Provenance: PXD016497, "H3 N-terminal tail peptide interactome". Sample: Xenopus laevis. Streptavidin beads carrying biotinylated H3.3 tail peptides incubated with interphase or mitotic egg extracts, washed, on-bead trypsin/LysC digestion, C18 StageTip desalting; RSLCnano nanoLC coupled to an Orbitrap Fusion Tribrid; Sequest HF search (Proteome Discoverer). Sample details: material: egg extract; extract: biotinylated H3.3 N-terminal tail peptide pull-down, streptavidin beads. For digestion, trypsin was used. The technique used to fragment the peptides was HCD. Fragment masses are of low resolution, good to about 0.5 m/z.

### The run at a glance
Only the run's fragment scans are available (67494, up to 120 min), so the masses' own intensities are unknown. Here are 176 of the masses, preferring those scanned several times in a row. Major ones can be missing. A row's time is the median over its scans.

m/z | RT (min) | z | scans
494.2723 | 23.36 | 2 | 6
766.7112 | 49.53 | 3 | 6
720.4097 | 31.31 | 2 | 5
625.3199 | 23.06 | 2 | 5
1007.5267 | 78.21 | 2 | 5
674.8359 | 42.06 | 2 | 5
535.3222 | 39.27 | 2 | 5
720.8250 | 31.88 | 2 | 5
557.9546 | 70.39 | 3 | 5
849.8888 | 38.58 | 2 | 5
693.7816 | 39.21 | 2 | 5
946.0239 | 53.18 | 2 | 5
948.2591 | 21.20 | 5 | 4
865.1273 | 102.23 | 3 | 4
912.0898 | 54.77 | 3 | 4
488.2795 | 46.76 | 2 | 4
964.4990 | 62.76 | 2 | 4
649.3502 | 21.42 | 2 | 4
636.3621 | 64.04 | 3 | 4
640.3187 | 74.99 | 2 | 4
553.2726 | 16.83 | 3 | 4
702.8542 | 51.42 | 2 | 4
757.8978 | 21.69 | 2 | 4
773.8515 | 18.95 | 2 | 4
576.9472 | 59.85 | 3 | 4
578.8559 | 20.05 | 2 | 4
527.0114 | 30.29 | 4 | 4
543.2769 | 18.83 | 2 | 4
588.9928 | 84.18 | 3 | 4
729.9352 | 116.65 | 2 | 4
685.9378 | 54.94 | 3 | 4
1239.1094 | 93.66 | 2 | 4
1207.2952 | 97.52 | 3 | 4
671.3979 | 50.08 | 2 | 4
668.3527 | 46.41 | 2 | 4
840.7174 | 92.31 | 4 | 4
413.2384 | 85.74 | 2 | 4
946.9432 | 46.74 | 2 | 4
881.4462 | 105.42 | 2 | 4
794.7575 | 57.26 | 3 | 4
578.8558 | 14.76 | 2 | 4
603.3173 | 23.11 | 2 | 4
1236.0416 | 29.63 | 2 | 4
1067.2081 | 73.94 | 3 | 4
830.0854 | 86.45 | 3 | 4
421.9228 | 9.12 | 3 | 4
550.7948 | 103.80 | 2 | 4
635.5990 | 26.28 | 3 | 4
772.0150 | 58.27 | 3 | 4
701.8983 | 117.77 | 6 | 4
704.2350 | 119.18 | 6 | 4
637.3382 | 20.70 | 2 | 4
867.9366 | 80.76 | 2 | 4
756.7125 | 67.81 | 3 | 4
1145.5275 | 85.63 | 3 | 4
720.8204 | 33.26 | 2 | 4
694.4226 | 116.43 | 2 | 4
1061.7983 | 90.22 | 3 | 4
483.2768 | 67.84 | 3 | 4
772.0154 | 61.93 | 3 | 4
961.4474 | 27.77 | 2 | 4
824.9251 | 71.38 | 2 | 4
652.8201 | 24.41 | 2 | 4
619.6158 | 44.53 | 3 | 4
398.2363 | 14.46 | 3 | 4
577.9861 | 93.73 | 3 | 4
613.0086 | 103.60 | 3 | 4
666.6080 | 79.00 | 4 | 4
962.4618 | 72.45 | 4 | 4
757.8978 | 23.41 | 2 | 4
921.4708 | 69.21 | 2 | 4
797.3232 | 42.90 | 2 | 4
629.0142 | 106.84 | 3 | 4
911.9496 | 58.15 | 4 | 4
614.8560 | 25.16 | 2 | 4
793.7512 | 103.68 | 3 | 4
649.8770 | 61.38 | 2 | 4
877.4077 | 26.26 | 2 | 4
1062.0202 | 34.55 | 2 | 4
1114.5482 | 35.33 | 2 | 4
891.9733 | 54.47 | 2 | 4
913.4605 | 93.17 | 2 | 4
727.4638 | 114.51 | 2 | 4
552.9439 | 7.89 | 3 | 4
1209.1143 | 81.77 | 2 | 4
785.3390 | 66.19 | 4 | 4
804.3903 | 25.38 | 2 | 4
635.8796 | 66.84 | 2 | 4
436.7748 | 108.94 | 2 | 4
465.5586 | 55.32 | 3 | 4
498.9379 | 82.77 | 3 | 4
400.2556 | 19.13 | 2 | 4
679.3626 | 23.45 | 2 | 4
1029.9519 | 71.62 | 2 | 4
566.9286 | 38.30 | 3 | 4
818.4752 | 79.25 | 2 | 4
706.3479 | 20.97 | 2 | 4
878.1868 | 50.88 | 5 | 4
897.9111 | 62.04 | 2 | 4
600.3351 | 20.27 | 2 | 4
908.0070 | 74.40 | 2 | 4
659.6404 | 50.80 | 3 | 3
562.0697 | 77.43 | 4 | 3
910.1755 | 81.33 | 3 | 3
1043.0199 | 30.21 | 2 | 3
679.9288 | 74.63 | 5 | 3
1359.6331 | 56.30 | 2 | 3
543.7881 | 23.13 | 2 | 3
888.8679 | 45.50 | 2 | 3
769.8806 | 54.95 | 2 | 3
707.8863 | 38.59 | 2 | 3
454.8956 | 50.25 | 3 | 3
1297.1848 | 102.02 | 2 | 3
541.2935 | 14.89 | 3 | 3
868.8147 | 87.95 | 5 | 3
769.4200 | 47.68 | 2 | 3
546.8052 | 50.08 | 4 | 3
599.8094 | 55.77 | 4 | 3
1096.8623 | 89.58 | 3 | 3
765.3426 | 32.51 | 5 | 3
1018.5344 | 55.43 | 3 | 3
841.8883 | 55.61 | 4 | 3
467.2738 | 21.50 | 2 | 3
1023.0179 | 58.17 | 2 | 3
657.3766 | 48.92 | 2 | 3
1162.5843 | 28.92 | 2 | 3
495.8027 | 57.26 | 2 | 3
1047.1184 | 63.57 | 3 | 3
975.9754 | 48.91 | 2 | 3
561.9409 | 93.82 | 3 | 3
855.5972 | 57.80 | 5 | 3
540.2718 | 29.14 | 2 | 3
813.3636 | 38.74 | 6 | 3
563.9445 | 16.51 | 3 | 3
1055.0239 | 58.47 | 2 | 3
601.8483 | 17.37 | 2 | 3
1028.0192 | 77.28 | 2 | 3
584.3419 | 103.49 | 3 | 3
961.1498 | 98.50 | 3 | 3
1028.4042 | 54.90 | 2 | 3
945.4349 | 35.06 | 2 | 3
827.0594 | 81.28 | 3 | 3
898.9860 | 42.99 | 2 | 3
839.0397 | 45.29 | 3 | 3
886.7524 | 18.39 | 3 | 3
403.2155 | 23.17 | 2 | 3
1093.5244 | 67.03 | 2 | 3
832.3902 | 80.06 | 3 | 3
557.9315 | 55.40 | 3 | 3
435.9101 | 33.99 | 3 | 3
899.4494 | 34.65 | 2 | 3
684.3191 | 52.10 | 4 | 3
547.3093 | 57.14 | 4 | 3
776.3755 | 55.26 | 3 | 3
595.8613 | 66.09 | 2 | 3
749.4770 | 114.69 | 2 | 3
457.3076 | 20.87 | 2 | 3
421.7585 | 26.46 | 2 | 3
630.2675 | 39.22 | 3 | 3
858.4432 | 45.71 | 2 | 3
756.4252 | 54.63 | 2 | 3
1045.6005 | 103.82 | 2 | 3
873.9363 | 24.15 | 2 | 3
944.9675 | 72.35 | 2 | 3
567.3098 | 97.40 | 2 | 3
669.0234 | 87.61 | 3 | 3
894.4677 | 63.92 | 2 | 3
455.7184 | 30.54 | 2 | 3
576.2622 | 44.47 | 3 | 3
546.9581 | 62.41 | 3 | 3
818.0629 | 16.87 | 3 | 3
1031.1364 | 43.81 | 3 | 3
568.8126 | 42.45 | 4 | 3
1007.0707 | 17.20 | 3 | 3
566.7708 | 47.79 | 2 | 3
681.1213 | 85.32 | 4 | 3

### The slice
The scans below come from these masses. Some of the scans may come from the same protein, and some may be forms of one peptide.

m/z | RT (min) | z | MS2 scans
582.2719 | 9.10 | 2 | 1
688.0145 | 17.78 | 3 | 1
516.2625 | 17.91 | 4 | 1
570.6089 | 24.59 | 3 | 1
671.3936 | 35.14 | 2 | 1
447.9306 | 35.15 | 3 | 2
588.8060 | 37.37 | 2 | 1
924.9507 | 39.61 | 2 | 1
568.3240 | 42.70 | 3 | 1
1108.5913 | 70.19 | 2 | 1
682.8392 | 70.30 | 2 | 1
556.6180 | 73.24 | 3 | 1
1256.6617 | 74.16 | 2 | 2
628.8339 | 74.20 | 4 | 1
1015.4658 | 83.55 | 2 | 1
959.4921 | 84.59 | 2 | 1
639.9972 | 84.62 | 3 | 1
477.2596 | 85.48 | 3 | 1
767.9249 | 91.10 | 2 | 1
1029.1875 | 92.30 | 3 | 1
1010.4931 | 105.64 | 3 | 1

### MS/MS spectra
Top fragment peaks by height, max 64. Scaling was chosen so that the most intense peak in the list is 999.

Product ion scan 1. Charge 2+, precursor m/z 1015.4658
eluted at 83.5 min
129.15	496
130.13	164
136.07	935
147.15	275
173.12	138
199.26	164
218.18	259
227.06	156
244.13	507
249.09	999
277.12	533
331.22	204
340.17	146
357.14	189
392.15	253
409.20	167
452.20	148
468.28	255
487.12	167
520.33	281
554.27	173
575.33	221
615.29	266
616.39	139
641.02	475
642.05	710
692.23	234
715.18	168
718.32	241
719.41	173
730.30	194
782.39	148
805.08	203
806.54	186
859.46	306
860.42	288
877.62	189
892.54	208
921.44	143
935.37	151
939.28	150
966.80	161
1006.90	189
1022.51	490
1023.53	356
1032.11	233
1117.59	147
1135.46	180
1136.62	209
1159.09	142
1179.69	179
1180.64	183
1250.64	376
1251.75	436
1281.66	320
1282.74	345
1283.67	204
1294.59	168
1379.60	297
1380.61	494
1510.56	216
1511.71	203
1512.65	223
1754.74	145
Top hit: YLDQMEDLYEDFHIAK, high
Protein: ATPase GET3 (get3, Q6GNQ1)
Ion assignments:
129.15: y1-H2O
147.15: y1
218.18: y2
249.09: a2
277.12: b2
331.22: y3
392.15: b3
468.28: y4
520.33: b4
615.29: y5
616.39: y5 M+1
730.30: y6
859.46: y7
877.62: y14++
1022.51: y8
1023.53: y8 M+1
1117.59: y9-H2O
1135.46: y9
1250.64: y10
1379.60: y11
1510.56: y12
1511.71: y12 M+1

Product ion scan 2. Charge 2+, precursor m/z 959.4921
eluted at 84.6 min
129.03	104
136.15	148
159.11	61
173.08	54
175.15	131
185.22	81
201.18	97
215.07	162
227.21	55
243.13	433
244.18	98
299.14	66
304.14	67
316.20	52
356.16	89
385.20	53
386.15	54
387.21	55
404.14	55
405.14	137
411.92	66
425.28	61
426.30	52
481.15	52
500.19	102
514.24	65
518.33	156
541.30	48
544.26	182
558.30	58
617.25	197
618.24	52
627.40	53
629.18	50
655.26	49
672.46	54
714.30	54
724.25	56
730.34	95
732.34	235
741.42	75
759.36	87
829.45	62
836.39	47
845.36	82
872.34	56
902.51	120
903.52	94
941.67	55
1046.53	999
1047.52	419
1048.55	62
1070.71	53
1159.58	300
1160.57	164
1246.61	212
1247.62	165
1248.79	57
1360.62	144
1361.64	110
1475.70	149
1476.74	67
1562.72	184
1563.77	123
Top hit: LELSDNSISGGLDVLTER, high
Protein: Acidic leucine-rich nuclear phosphoprotein 32 family member E (anp32e, Q7ZY40)
Ion assignments:
175.15: y1
215.07: a2
243.13: b2
304.14: y2
356.16: b3
387.21: y3-H2O
405.14: y3
425.28: b4-H2O
500.19: y4-H2O
518.33: y4
558.30: b5
617.25: y5
618.24: y5 M+1
655.26: b6-NH3
714.30: y6-H2O
732.34: y6
741.42: b7-H2O
759.36: b7
829.45: y16-H2O++
845.36: y7
872.34: b8
902.51: y8
1046.53: y10
1047.52: y10 M+1
1159.58: y11
1160.57: y11 M+1
1246.61: y12
1247.62: y12 M+1
1360.62: y13
1361.64: y13 M+1
1475.70: y14
1476.74: y14 M+1
1562.72: y15
1563.77: y15 M+1

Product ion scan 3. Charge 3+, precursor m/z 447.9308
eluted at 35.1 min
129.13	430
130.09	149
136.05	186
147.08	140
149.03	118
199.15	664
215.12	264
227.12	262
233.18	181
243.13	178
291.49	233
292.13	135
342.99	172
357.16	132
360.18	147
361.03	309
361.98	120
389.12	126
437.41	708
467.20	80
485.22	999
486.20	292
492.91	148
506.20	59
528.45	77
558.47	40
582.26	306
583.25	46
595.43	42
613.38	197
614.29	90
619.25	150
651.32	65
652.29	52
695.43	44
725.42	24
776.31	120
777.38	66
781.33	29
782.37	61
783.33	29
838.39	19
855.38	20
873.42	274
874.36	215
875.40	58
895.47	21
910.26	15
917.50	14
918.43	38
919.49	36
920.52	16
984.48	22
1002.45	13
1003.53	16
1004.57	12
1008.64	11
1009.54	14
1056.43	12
Top hit: LLLEPYKPPSGK, high
Protein: ATPase GET3 (get3, Q6GNQ1)
Ion assignments:
129.13: y1-H2O
136.05: Imm-Y
147.08: y1
199.15: a2
227.12: b2
243.13: y5++
292.13: y8+++
389.12: y7++
437.41: y8++
467.20: y5-H2O
485.22: y5
486.20: y5 M+1
492.91: y9-H2O++
558.47: y10++
613.38: y6
614.29: y6 M+1
776.31: y7
777.38: y7 M+1
855.38: y8-H2O
873.42: y8
984.48: y9-H2O
1002.45: y9

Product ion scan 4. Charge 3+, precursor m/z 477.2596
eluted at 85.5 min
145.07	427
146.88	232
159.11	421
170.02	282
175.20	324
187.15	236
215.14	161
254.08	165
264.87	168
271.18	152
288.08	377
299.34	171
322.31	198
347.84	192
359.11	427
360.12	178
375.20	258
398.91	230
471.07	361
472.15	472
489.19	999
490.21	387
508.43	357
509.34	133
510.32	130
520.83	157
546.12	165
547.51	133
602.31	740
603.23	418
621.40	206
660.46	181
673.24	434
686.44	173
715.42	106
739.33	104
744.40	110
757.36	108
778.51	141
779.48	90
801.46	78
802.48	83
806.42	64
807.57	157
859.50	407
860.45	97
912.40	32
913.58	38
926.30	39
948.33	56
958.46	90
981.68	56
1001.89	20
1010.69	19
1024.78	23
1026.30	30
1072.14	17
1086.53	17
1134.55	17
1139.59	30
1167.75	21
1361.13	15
Top hit: TADAIVDAALNSLR, high
Protein: a variant or close relative of Protein disulfide-isomerase A6 (pdia6.S, Q7ZWN2)
Ion assignments:
145.07: a2
175.20: y1
271.18: y2-NH3
288.08: b3 or y2
359.11: b4
375.20: y3
472.15: b5
489.19: y4
490.21: y4 M+1
602.31: y5
673.24: y6
739.33: b8-H2O
744.40: y7
757.36: b8
859.50: y8
860.45: y8 M+1
958.46: y9

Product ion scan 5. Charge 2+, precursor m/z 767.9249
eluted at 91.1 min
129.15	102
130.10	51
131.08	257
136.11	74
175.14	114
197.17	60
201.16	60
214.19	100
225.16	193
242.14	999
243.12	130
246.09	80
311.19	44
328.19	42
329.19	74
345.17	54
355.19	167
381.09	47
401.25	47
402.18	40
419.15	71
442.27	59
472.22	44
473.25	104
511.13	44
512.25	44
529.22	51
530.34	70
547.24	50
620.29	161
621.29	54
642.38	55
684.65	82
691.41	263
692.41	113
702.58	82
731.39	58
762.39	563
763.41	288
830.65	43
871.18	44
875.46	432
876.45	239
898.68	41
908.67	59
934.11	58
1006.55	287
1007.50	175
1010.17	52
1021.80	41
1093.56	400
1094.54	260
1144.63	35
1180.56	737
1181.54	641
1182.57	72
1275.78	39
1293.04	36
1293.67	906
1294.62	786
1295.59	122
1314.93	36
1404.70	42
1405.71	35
Top hit: IQLSSMIAAFQVAR, high
Protein: Activator 1 subunit 5 (rfc5.S, Q6GQ59)
Ion assignments:
175.14: y1
214.19: a2
225.16: b2-NH3
242.14: b2
246.09: y2
328.19: y3-NH3
345.17: y3
355.19: b3
442.27: b4
473.25: y4
511.13: b5-H2O
512.25: b5-NH3
529.22: b5
547.24: y10++
620.29: y5
621.29: y5 M+1
642.38: b6-H2O
691.41: y6
692.41: y6 M+1
702.58: y13-H2O++
762.39: y7
763.41: y7 M+1
875.46: y8
876.45: y8 M+1
1006.55: y9
1007.50: y9 M+1
1093.56: y10
1094.54: y10 M+1
1180.56: y11
1181.54: y11 M+1
1275.78: y12-H2O
1293.67: y12
1294.62: y12 M+1
1404.70: y13-NH3
1405.71: y13-NH3 M+1

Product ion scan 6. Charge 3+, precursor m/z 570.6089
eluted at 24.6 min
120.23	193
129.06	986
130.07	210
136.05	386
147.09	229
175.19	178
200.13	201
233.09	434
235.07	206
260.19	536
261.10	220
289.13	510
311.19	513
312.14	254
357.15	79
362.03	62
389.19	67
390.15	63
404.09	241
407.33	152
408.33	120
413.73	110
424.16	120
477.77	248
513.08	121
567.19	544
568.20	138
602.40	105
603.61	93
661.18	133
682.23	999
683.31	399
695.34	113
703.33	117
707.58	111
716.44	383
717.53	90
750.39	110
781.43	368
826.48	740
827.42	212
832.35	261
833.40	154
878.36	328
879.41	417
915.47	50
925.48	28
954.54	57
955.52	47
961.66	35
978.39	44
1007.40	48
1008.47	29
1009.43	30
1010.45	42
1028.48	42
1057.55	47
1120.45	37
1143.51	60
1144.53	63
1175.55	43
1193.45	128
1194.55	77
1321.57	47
Top hit: IFQKGEEPVDYDGGR, high
Protein: Protein disulfide-isomerase A6 (pdia6.S, Q7ZWN2)
Ion assignments:
120.23: Imm-F
136.05: Imm-Y
175.19: y1
233.09: a2
289.13: y3
389.19: b3
404.09: y4
567.19: y5
568.20: y5 M+1
661.18: y12++
682.23: y6
683.31: y6 M+1
703.33: b6
716.44: y13-H2O++
781.43: y7
832.35: b7
833.40: b7 M+1
878.36: y8
1007.40: y9
1008.47: y9 M+1
1010.45: b9-H2O
1028.48: b9
1143.51: b10
1193.45: y11
1194.55: y11 M+1
1321.57: y12

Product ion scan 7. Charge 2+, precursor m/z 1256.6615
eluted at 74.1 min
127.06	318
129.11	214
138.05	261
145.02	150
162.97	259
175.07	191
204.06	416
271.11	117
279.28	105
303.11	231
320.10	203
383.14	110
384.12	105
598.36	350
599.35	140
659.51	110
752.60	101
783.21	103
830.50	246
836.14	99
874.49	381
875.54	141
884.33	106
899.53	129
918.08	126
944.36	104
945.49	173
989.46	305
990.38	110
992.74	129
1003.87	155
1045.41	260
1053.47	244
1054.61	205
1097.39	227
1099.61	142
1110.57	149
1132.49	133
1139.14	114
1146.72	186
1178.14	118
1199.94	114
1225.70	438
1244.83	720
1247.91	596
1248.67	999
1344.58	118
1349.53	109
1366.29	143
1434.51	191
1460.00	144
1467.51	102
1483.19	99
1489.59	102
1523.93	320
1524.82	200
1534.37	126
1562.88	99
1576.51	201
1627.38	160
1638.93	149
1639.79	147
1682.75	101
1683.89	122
Top hit: YRPQTLDDLISHQDILSTIQR, fairly high
Protein: a variant or close relative of Activator 1 subunit 5 (rfc5.S, Q6GQ59)
Ion assignments:
175.07: y1
303.11: y2 or b2-NH3
320.10: b2
830.50: y7
874.49: b7
875.54: b7 M+1
945.49: y8
989.46: b8
990.38: b8 M+1
1247.91: prec-H2O++
1523.93: y13
1524.82: y13 M+1
1638.93: y14
1639.79: y14 M+1
1682.75: b14
1683.89: b14 M+1

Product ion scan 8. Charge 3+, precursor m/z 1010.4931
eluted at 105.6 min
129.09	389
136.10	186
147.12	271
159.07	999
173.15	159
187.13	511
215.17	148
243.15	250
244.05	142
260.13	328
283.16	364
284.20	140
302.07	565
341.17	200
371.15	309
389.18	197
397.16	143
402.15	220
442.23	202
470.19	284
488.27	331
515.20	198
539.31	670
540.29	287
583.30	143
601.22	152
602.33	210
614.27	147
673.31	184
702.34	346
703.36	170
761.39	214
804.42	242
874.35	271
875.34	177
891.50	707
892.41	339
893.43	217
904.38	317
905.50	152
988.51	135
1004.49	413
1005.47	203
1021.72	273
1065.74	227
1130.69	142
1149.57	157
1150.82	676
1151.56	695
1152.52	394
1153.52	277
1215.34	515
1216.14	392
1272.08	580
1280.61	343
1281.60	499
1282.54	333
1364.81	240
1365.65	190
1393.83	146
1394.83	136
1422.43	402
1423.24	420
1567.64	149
Top hit: SVDGEIEGLNDSYKELEFLSMANVELK, high
Protein: Acidic leucine-rich nuclear phosphoprotein 32 family member E (anp32e, Q7ZY40)
Ion assignments:
129.09: y1-H2O
136.10: Imm-Y
147.12: y1
159.07: a2
187.13: b2
243.15: y2-NH3
260.13: y2
302.07: b3
341.17: b4-H2O
371.15: y3-H2O
389.18: y3
470.19: b5-H2O
488.27: y4
583.30: b6-H2O
601.22: b6
602.33: y5
673.31: y6
804.42: y7
874.35: y8-NH3
891.50: y8
892.41: y8 M+1
1004.49: y9
1005.47: y9 M+1
1065.74: y18++
1150.82: y20++
1151.56: y10
1152.52: y10 M+1
1215.34: y21++
1272.08: y22++ or b23++
1280.61: y11
1364.81: y24++
1393.83: y12
1394.83: y12 M+1
1422.43: y25++

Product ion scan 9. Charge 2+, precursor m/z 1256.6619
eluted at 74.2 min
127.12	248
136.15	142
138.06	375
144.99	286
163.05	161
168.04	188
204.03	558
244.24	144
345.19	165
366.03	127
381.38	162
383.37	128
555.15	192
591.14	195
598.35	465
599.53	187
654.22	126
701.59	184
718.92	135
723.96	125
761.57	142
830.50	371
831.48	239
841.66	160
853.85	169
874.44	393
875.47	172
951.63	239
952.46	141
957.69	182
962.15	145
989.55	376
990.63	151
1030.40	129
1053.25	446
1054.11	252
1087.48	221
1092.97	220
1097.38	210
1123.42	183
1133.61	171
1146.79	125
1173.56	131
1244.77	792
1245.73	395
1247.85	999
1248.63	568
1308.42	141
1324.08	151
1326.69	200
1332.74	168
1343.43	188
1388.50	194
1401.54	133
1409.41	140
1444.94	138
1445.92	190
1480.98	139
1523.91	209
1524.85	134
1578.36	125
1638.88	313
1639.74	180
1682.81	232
The same precursor as scan 7 and at about the same time. The peaks in common include scan 7's b7, b8, b14, y7, y13 and y14.
Top hit: YRPQTLDDLISHQDILSTIQR, low
Protein: a variant or close relative of Activator 1 subunit 5 (rfc5.S, Q6GQ59), if the peptide is right
Ion assignments:
830.50: y7
831.48: y7 M+1
874.44: b7
875.47: b7 M+1
989.55: b8
990.63: b8 M+1
1247.85: prec-H2O++
1523.91: y13
1524.85: y13 M+1
1638.88: y14
1639.74: y14 M+1
1682.81: b14

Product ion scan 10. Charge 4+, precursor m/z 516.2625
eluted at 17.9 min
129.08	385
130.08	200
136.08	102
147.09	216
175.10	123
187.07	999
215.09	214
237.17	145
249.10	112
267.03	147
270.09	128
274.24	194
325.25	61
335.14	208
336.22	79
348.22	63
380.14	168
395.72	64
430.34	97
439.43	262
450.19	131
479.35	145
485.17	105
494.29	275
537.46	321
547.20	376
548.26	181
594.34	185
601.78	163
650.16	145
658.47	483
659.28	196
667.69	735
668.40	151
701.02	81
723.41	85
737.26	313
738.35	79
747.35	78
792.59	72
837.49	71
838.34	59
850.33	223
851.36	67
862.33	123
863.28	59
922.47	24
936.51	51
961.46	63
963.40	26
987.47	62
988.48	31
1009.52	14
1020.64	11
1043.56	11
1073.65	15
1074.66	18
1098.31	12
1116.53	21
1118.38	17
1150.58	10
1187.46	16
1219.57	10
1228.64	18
Top hit: LEHVVKEEHVDISPDGMK, high
Protein: Activator 1 subunit 5 (rfc5.S, Q6GQ59)
Ion assignments:
129.08: y1-H2O
147.09: y1
215.09: a2
274.24: y5++
335.14: y3
380.14: b3
439.43: b11+++
450.19: y4
479.35: b4
547.20: y5
548.26: y5 M+1
658.47: b11++
747.35: y7
792.59: y14++
862.33: y8
863.28: y8 M+1
936.51: a8
961.46: y9

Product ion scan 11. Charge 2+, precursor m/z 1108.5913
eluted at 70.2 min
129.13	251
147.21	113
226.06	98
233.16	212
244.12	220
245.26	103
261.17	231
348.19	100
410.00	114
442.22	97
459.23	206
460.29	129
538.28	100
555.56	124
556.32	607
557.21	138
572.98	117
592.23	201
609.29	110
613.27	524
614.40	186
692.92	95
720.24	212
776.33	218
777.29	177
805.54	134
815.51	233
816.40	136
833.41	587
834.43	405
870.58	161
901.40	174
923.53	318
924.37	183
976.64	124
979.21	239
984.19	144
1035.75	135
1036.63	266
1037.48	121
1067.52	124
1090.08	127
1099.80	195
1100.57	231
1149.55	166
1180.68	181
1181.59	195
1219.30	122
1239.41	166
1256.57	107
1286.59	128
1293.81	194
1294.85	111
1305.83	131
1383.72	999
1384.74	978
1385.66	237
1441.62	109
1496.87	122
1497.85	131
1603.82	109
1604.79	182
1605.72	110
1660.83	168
Top hit: FISEDKLPHLLFYGPPGTGK, high
Protein: Activator 1 subunit 5 (rfc5.S, Q6GQ59)
Ion assignments:
129.13: y1-H2O
147.21: y1
233.16: a2
244.12: b2-NH3
261.17: b2
348.19: b3
442.22: y5-NH3
459.23: y5 or b4-H2O
538.28: y6-H2O
556.32: y6
557.21: y6 M+1
592.23: b5
613.27: y7
614.40: y7 M+1
720.24: b6
776.33: y8
815.51: b7-H2O
833.41: b7
834.43: b7 M+1
870.58: y16++ or b15-H2O++
923.53: y9
924.37: y9 M+1
1036.63: y10
1037.48: y10 M+1
1067.52: b9
1099.80: prec-H2O++
1149.55: y11
1180.68: b10
1286.59: y12
1293.81: b11
1294.85: b11 M+1
1383.72: y13
1384.74: y13 M+1
1496.87: y14
1497.85: y14 M+1
1603.82: b13
1660.83: b14

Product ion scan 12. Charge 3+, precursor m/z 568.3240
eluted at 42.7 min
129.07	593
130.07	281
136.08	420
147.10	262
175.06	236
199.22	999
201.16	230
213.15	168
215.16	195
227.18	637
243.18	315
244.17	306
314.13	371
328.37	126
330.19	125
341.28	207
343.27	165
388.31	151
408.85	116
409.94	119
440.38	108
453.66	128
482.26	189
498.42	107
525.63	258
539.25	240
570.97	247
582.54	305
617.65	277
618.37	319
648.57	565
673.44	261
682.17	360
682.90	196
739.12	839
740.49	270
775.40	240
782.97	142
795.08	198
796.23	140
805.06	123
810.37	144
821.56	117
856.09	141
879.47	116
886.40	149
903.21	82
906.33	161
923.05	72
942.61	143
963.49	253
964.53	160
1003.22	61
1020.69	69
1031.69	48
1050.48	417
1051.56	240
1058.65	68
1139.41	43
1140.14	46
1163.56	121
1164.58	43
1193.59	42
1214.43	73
Top hit: LLLEAISSTHVNHLR, high
Protein: Endophilin-B2 (XELAEV_18041679mg, A0A974C2Q6)
Ion assignments:
175.06: y1
199.22: a2
213.15: y3++
227.18: b2
388.31: y6++
482.26: y8++
525.63: y9++
539.25: y4
582.54: y10++
673.44: y12-H2O++
682.17: y12++
739.12: y13++
740.49: b7
775.40: y6
963.49: y8
964.53: y8 M+1
1050.48: y9
1051.56: y9 M+1
1163.56: y10

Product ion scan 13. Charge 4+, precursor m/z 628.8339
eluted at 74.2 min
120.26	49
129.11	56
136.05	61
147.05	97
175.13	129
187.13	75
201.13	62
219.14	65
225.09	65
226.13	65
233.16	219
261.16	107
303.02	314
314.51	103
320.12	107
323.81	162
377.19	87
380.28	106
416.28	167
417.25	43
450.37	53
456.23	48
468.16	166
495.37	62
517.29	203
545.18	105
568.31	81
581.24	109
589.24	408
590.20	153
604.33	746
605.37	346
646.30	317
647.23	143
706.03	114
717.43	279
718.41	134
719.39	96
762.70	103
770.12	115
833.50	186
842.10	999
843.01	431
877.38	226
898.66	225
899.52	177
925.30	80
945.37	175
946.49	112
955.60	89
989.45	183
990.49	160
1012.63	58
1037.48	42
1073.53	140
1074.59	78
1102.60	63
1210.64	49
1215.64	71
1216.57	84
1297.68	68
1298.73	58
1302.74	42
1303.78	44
The same neutral mass as scan 7, in a different charge state and at about the same time. The peaks in common include scan 7's b2, b8 and y1.
Top hit: YRPQTLDDLISHQDILSTIQR, high
Protein: a variant or close relative of Activator 1 subunit 5 (rfc5.S, Q6GQ59)
Ion assignments:
175.13: y1
303.02: y2
320.12: b2
323.81: b5++
380.28: b6++
416.28: y3
417.25: b3
495.37: b8++
517.29: y4
545.18: b4
604.33: y5
605.37: y5 M+1
646.30: b5
647.23: b5 M+1
706.03: y12++
717.43: y6
718.41: y6 M+1
762.70: y13++
842.10: b14++
877.38: y15++
898.66: b15++
989.45: b8
1073.53: y9
1102.60: b9
1210.64: y10
1215.64: b10
1297.68: y11
1298.73: y11 M+1
1302.74: b11

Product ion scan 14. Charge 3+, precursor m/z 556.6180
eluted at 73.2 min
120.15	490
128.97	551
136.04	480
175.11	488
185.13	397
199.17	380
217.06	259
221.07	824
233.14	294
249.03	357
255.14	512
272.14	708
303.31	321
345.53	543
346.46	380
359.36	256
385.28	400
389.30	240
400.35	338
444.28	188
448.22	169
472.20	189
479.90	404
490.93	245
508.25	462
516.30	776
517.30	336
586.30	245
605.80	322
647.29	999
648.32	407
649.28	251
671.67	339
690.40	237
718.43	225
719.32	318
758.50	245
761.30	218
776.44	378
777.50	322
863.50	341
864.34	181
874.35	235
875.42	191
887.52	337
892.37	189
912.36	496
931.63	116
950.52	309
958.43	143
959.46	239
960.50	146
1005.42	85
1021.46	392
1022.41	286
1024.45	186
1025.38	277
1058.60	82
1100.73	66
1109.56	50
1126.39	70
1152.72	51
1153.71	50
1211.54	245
Top hit: FRFGPLSSEMMIPR, high
Protein: Activator 1 subunit 5 (rfc5.S, Q6GQ59)
Ion assignments:
120.15: Imm-F
175.11: y1
272.14: y2
303.31: b5++
385.28: y3
508.25: b4
516.30: y4
517.30: y4 M+1
647.29: y5
648.32: y5 M+1
718.43: b6
761.30: y13++
776.44: y6
863.50: y7
864.34: y7 M+1
892.37: b8
950.52: y8
1021.46: b9
1022.41: b9 M+1
1152.72: b10

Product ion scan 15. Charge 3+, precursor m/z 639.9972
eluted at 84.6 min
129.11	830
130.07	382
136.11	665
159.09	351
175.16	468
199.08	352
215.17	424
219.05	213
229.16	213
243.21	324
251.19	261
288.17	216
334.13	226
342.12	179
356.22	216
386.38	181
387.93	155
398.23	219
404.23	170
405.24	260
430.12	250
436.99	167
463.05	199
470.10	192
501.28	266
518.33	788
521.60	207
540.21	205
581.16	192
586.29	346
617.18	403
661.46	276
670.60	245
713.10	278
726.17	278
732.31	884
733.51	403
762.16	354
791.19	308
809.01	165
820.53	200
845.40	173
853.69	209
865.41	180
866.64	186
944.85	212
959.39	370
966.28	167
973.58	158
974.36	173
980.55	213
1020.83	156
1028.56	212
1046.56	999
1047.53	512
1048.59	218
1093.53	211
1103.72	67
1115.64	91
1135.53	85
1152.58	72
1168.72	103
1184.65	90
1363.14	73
The same neutral mass as scan 2, at another charge and at about the same time. Recurring here: that scan's b3, y1, y3, y4, y5, y6, y7 and y10.
Top hit: LELSDNSISGGLDVLTER, high
Protein: Acidic leucine-rich nuclear phosphoprotein 32 family member E (anp32e, Q7ZY40)
Ion assignments:
175.16: y1
215.17: a2
243.21: b2
356.22: b3
405.24: y3
501.28: y4-NH3
518.33: y4
540.21: b5-H2O
617.18: y5
732.31: y6
733.51: y6 M+1
845.40: y7
959.39: b9 or y9
1046.56: y10
1047.53: y10 M+1

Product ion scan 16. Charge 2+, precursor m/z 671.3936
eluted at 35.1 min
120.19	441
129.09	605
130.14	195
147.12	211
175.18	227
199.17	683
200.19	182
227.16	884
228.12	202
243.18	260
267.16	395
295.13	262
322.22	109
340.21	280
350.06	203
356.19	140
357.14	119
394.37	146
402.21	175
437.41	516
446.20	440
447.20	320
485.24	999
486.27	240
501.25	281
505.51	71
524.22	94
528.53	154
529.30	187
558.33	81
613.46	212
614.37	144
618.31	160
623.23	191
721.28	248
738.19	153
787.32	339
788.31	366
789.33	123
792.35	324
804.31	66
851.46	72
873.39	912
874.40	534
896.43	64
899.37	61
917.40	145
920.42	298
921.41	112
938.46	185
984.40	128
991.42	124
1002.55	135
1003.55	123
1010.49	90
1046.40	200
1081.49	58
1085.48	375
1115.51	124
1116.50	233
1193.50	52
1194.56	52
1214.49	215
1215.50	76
The same neutral mass as scan 3, at another charge and at about the same time. Shared peaks include scan 3's b2, y1, y5, y6, y8, y8++, y9 and y10++.
Top hit: LLLEPYKPPSGK, high
Protein: ATPase GET3 (get3, Q6GNQ1)
Ion assignments:
129.09: y1-H2O
147.12: y1
199.17: a2
227.16: b2
322.22: b3-H2O
340.21: b3
437.41: y8++
485.24: y5
486.27: y5 M+1
558.33: y10++
613.46: y6
873.39: y8
874.40: y8 M+1
984.40: y9-H2O
1002.55: y9
1115.51: y10

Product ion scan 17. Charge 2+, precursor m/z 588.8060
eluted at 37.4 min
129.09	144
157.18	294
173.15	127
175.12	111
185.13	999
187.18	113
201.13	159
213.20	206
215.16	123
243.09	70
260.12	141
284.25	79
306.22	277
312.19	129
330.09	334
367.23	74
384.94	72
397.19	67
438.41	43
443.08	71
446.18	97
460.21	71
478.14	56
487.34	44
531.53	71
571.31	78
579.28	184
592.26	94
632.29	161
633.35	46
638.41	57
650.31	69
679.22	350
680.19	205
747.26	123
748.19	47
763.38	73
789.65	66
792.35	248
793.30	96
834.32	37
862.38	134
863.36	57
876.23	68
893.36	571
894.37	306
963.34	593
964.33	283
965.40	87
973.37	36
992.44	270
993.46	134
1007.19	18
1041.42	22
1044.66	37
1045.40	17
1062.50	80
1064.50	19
Top hit: ALVTLSNGDMR, high
Protein: Activator 1 subunit 5 (rfc5.S, Q6GQ59)
Ion assignments:
157.18: a2 or y1-H2O
175.12: y1
185.13: b2
284.25: b3
306.22: y2
367.23: b4-H2O
460.21: y4-H2O
478.14: y4
592.26: y5
679.22: y6
680.19: y6 M+1
792.35: y7
793.30: y7 M+1
893.36: y8
894.37: y8 M+1
992.44: y9
993.46: y9 M+1

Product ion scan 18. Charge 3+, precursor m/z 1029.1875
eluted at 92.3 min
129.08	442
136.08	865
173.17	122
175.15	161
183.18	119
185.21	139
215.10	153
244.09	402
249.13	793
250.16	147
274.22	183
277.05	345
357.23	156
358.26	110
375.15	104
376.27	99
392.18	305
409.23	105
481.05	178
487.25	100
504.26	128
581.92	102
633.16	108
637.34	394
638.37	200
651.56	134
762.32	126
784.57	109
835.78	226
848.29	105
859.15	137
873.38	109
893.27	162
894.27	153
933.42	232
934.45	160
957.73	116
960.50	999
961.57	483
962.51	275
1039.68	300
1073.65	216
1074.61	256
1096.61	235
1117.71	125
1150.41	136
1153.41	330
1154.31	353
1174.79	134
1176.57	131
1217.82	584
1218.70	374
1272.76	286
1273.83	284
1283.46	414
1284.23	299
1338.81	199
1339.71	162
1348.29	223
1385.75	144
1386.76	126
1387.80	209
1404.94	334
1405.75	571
Top hit: YLDQMEDLYEDFHIAKLPLLPHEVR with an M+1 precursor, high
Protein: ATPase GET3 (get3, Q6GNQ1)
Ion assignments:
136.08: Imm-Y
175.15: y1
249.13: a2
274.22: y2
277.05: b2
392.18: b3
481.05: y8++
637.34: y5
638.37: y5 M+1
762.32: b6-H2O or y13++
835.78: y14++
893.27: y15++
933.42: b15-H2O++
957.73: y16++
960.50: y8
961.57: y8 M+1
1073.65: y9
1153.41: y19++
1217.82: y20++
1272.76: y11
1273.83: y11 M+1
1283.46: y21++ or b10-NH3
1385.75: y12
1386.76: y12 M+1
1404.94: y23++

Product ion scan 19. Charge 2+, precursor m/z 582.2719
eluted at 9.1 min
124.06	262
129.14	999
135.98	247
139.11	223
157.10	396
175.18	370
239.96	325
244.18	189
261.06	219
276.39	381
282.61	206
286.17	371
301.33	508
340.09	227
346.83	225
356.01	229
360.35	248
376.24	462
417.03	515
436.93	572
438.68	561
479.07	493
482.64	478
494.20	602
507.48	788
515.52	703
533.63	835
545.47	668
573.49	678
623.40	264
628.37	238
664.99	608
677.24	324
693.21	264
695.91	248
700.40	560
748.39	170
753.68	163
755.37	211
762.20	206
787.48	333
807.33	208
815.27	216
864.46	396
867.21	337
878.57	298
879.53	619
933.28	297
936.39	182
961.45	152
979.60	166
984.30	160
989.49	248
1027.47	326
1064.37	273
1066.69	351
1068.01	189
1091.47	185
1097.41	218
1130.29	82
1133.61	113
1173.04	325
Top hit: unknown

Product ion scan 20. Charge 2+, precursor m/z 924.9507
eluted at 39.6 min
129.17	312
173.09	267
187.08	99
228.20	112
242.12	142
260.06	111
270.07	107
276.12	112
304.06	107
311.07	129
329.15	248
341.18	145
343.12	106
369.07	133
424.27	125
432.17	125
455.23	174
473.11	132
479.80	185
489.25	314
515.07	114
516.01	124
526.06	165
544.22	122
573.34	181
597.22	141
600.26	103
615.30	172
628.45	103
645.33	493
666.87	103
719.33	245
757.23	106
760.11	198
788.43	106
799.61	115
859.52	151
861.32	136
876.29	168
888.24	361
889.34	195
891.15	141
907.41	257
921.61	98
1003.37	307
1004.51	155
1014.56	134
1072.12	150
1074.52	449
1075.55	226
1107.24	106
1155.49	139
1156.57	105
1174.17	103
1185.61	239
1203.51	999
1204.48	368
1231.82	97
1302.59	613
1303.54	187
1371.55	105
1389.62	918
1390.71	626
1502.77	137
Top hit: TASSISVEADQDGVTVNR, high
Protein: G patch domain-containing protein 4 (gpatch4, Q4V842)
Ion assignments:
173.09: b2
242.12: b3-H2O
260.06: b3
329.15: b4-H2O
432.17: a5
489.25: y4
645.33: y6
888.24: y8
889.34: y8 M+1
1003.37: y9
1004.51: y9 M+1
1074.52: y10
1075.55: y10 M+1
1203.51: y11
1302.59: y12
1303.54: y12 M+1
1389.62: y13
1390.71: y13 M+1
1502.77: y14

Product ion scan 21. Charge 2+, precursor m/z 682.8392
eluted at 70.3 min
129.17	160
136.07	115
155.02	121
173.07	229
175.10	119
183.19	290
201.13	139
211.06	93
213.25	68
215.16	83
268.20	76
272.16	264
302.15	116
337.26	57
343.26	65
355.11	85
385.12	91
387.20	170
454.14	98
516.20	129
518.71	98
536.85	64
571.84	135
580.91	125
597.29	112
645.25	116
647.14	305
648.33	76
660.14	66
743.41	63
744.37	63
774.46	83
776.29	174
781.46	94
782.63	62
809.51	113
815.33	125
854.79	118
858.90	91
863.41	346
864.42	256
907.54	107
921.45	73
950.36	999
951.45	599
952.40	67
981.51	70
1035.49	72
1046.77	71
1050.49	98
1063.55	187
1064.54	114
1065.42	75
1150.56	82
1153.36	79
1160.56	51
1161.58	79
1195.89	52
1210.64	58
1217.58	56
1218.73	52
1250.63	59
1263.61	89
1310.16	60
Relative to scan 14, the neutral mass is about 303.17 Da lighter. The peaks in common include that scan's y1, y2, y3, y4, y5, y6, y7 and y8.
Top hit: FGPLSSEMMIPR, high
Protein: Activator 1 subunit 5 (rfc5.S, Q6GQ59)
Ion assignments:
175.10: y1
272.16: y2
302.15: b3
385.12: y3
387.20: a4
516.20: y4
571.84: y10-H2O++
580.91: y10++
647.14: y5
648.33: y5 M+1
776.29: y6
863.41: y7
950.36: y8
951.45: y8 M+1
1063.55: y9
1064.54: y9 M+1
1160.56: y10
1217.58: y11
1218.73: y11 M+1

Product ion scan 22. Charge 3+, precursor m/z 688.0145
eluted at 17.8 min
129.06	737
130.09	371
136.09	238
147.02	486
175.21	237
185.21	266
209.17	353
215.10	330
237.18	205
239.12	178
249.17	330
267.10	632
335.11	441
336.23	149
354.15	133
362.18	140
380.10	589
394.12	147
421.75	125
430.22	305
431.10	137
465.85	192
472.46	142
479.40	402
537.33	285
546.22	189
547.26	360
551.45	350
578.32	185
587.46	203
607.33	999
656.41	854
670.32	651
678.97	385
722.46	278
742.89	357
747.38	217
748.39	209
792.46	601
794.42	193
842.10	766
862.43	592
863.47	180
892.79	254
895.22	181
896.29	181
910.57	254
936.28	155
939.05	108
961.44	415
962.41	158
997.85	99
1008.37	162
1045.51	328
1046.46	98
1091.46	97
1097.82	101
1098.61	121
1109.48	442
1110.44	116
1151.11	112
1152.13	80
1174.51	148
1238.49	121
The same neutral mass as scan 10, in a different charge state and at about the same time. Shared peaks include scan 10's b4, y1, y3, y5, y7, y8, y9 and y14++.
Top hit: LEHVVKEEHVDISPDGMK, high
Protein: Activator 1 subunit 5 (rfc5.S, Q6GQ59)
Ion assignments:
129.06: y1-H2O
147.02: y1
215.10: a2
335.11: y3
380.10: b3
479.40: b4
547.26: y5
551.45: b9++
578.32: b5
607.33: y16+++
678.97: y12++
742.89: y13++
747.38: y7
792.46: y14++
842.10: y15++
862.43: y8
863.47: y8 M+1
892.79: b16++
910.57: y16++
961.44: y9
962.41: y9 M+1
1098.61: y10

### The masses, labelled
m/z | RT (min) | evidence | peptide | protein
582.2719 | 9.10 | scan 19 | unknown | -
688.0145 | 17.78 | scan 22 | LEHVVKEEHVDISPDGMK | rfc5.S
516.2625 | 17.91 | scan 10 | LEHVVKEEHVDISPDGMK | rfc5.S
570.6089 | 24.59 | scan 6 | IFQKGEEPVDYDGGR | pdia6.S
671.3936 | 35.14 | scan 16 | LLLEPYKPPSGK | get3
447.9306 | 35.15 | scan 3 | LLLEPYKPPSGK | get3
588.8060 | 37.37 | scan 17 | ALVTLSNGDMR | rfc5.S
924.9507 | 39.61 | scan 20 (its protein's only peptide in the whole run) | TASSISVEADQDGVTVNR | gpatch4 (rests on one peptide)
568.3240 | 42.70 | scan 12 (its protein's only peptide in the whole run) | LLLEAISSTHVNHLR | Endophilin-B2 (A0A974C2Q6) (rests on one peptide)
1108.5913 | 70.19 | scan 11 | FISEDKLPHLLFYGPPGTGK | rfc5.S
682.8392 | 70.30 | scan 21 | FGPLSSEMMIPR | rfc5.S
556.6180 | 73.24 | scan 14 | FRFGPLSSEMMIPR | rfc5.S
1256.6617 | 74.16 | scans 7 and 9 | YRPQTLDDLISHQDILSTIQR | a variant or close relative of rfc5.S
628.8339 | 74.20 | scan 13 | YRPQTLDDLISHQDILSTIQR | a variant or close relative of rfc5.S
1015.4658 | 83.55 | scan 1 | YLDQMEDLYEDFHIAK | get3
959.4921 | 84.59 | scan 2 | LELSDNSISGGLDVLTER | anp32e
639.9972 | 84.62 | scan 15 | LELSDNSISGGLDVLTER | anp32e
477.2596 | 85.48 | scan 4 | TADAIVDAALNSLR | a variant or close relative of pdia6.S
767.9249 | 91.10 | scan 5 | IQLSSMIAAFQVAR | rfc5.S
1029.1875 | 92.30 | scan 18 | YLDQMEDLYEDFHIAKLPLLPHEVR with an M+1 precursor | get3
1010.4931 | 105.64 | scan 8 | SVDGEIEGLNDSYKELEFLSMANVELK | anp32e

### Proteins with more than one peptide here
- Scans 1, 3, 16 and 18: 3 peptides of ATPase GET3 (get3, Q6GNQ1). These scans cover residues 296-320 and 331-342 of its 342 residues.
- Scans 2, 8 and 15: 2 peptides of Acidic leucine-rich nuclear phosphoprotein 32 family member E (anp32e, Q7ZY40). These scans cover residues 29-55 and 69-86 of its 263 residues.
- Scans 4 and 6: 2 peptides of Protein disulfide-isomerase A6 (pdia6.S, Q7ZWN2) or of its close relatives.
- Scans 5, 7, 10, 11, 13, 14, 17, 21 and 22: 7 peptides of Activator 1 subunit 5 (rfc5.S, Q6GQ59) or of its close relatives. Scan 9 may belong here too.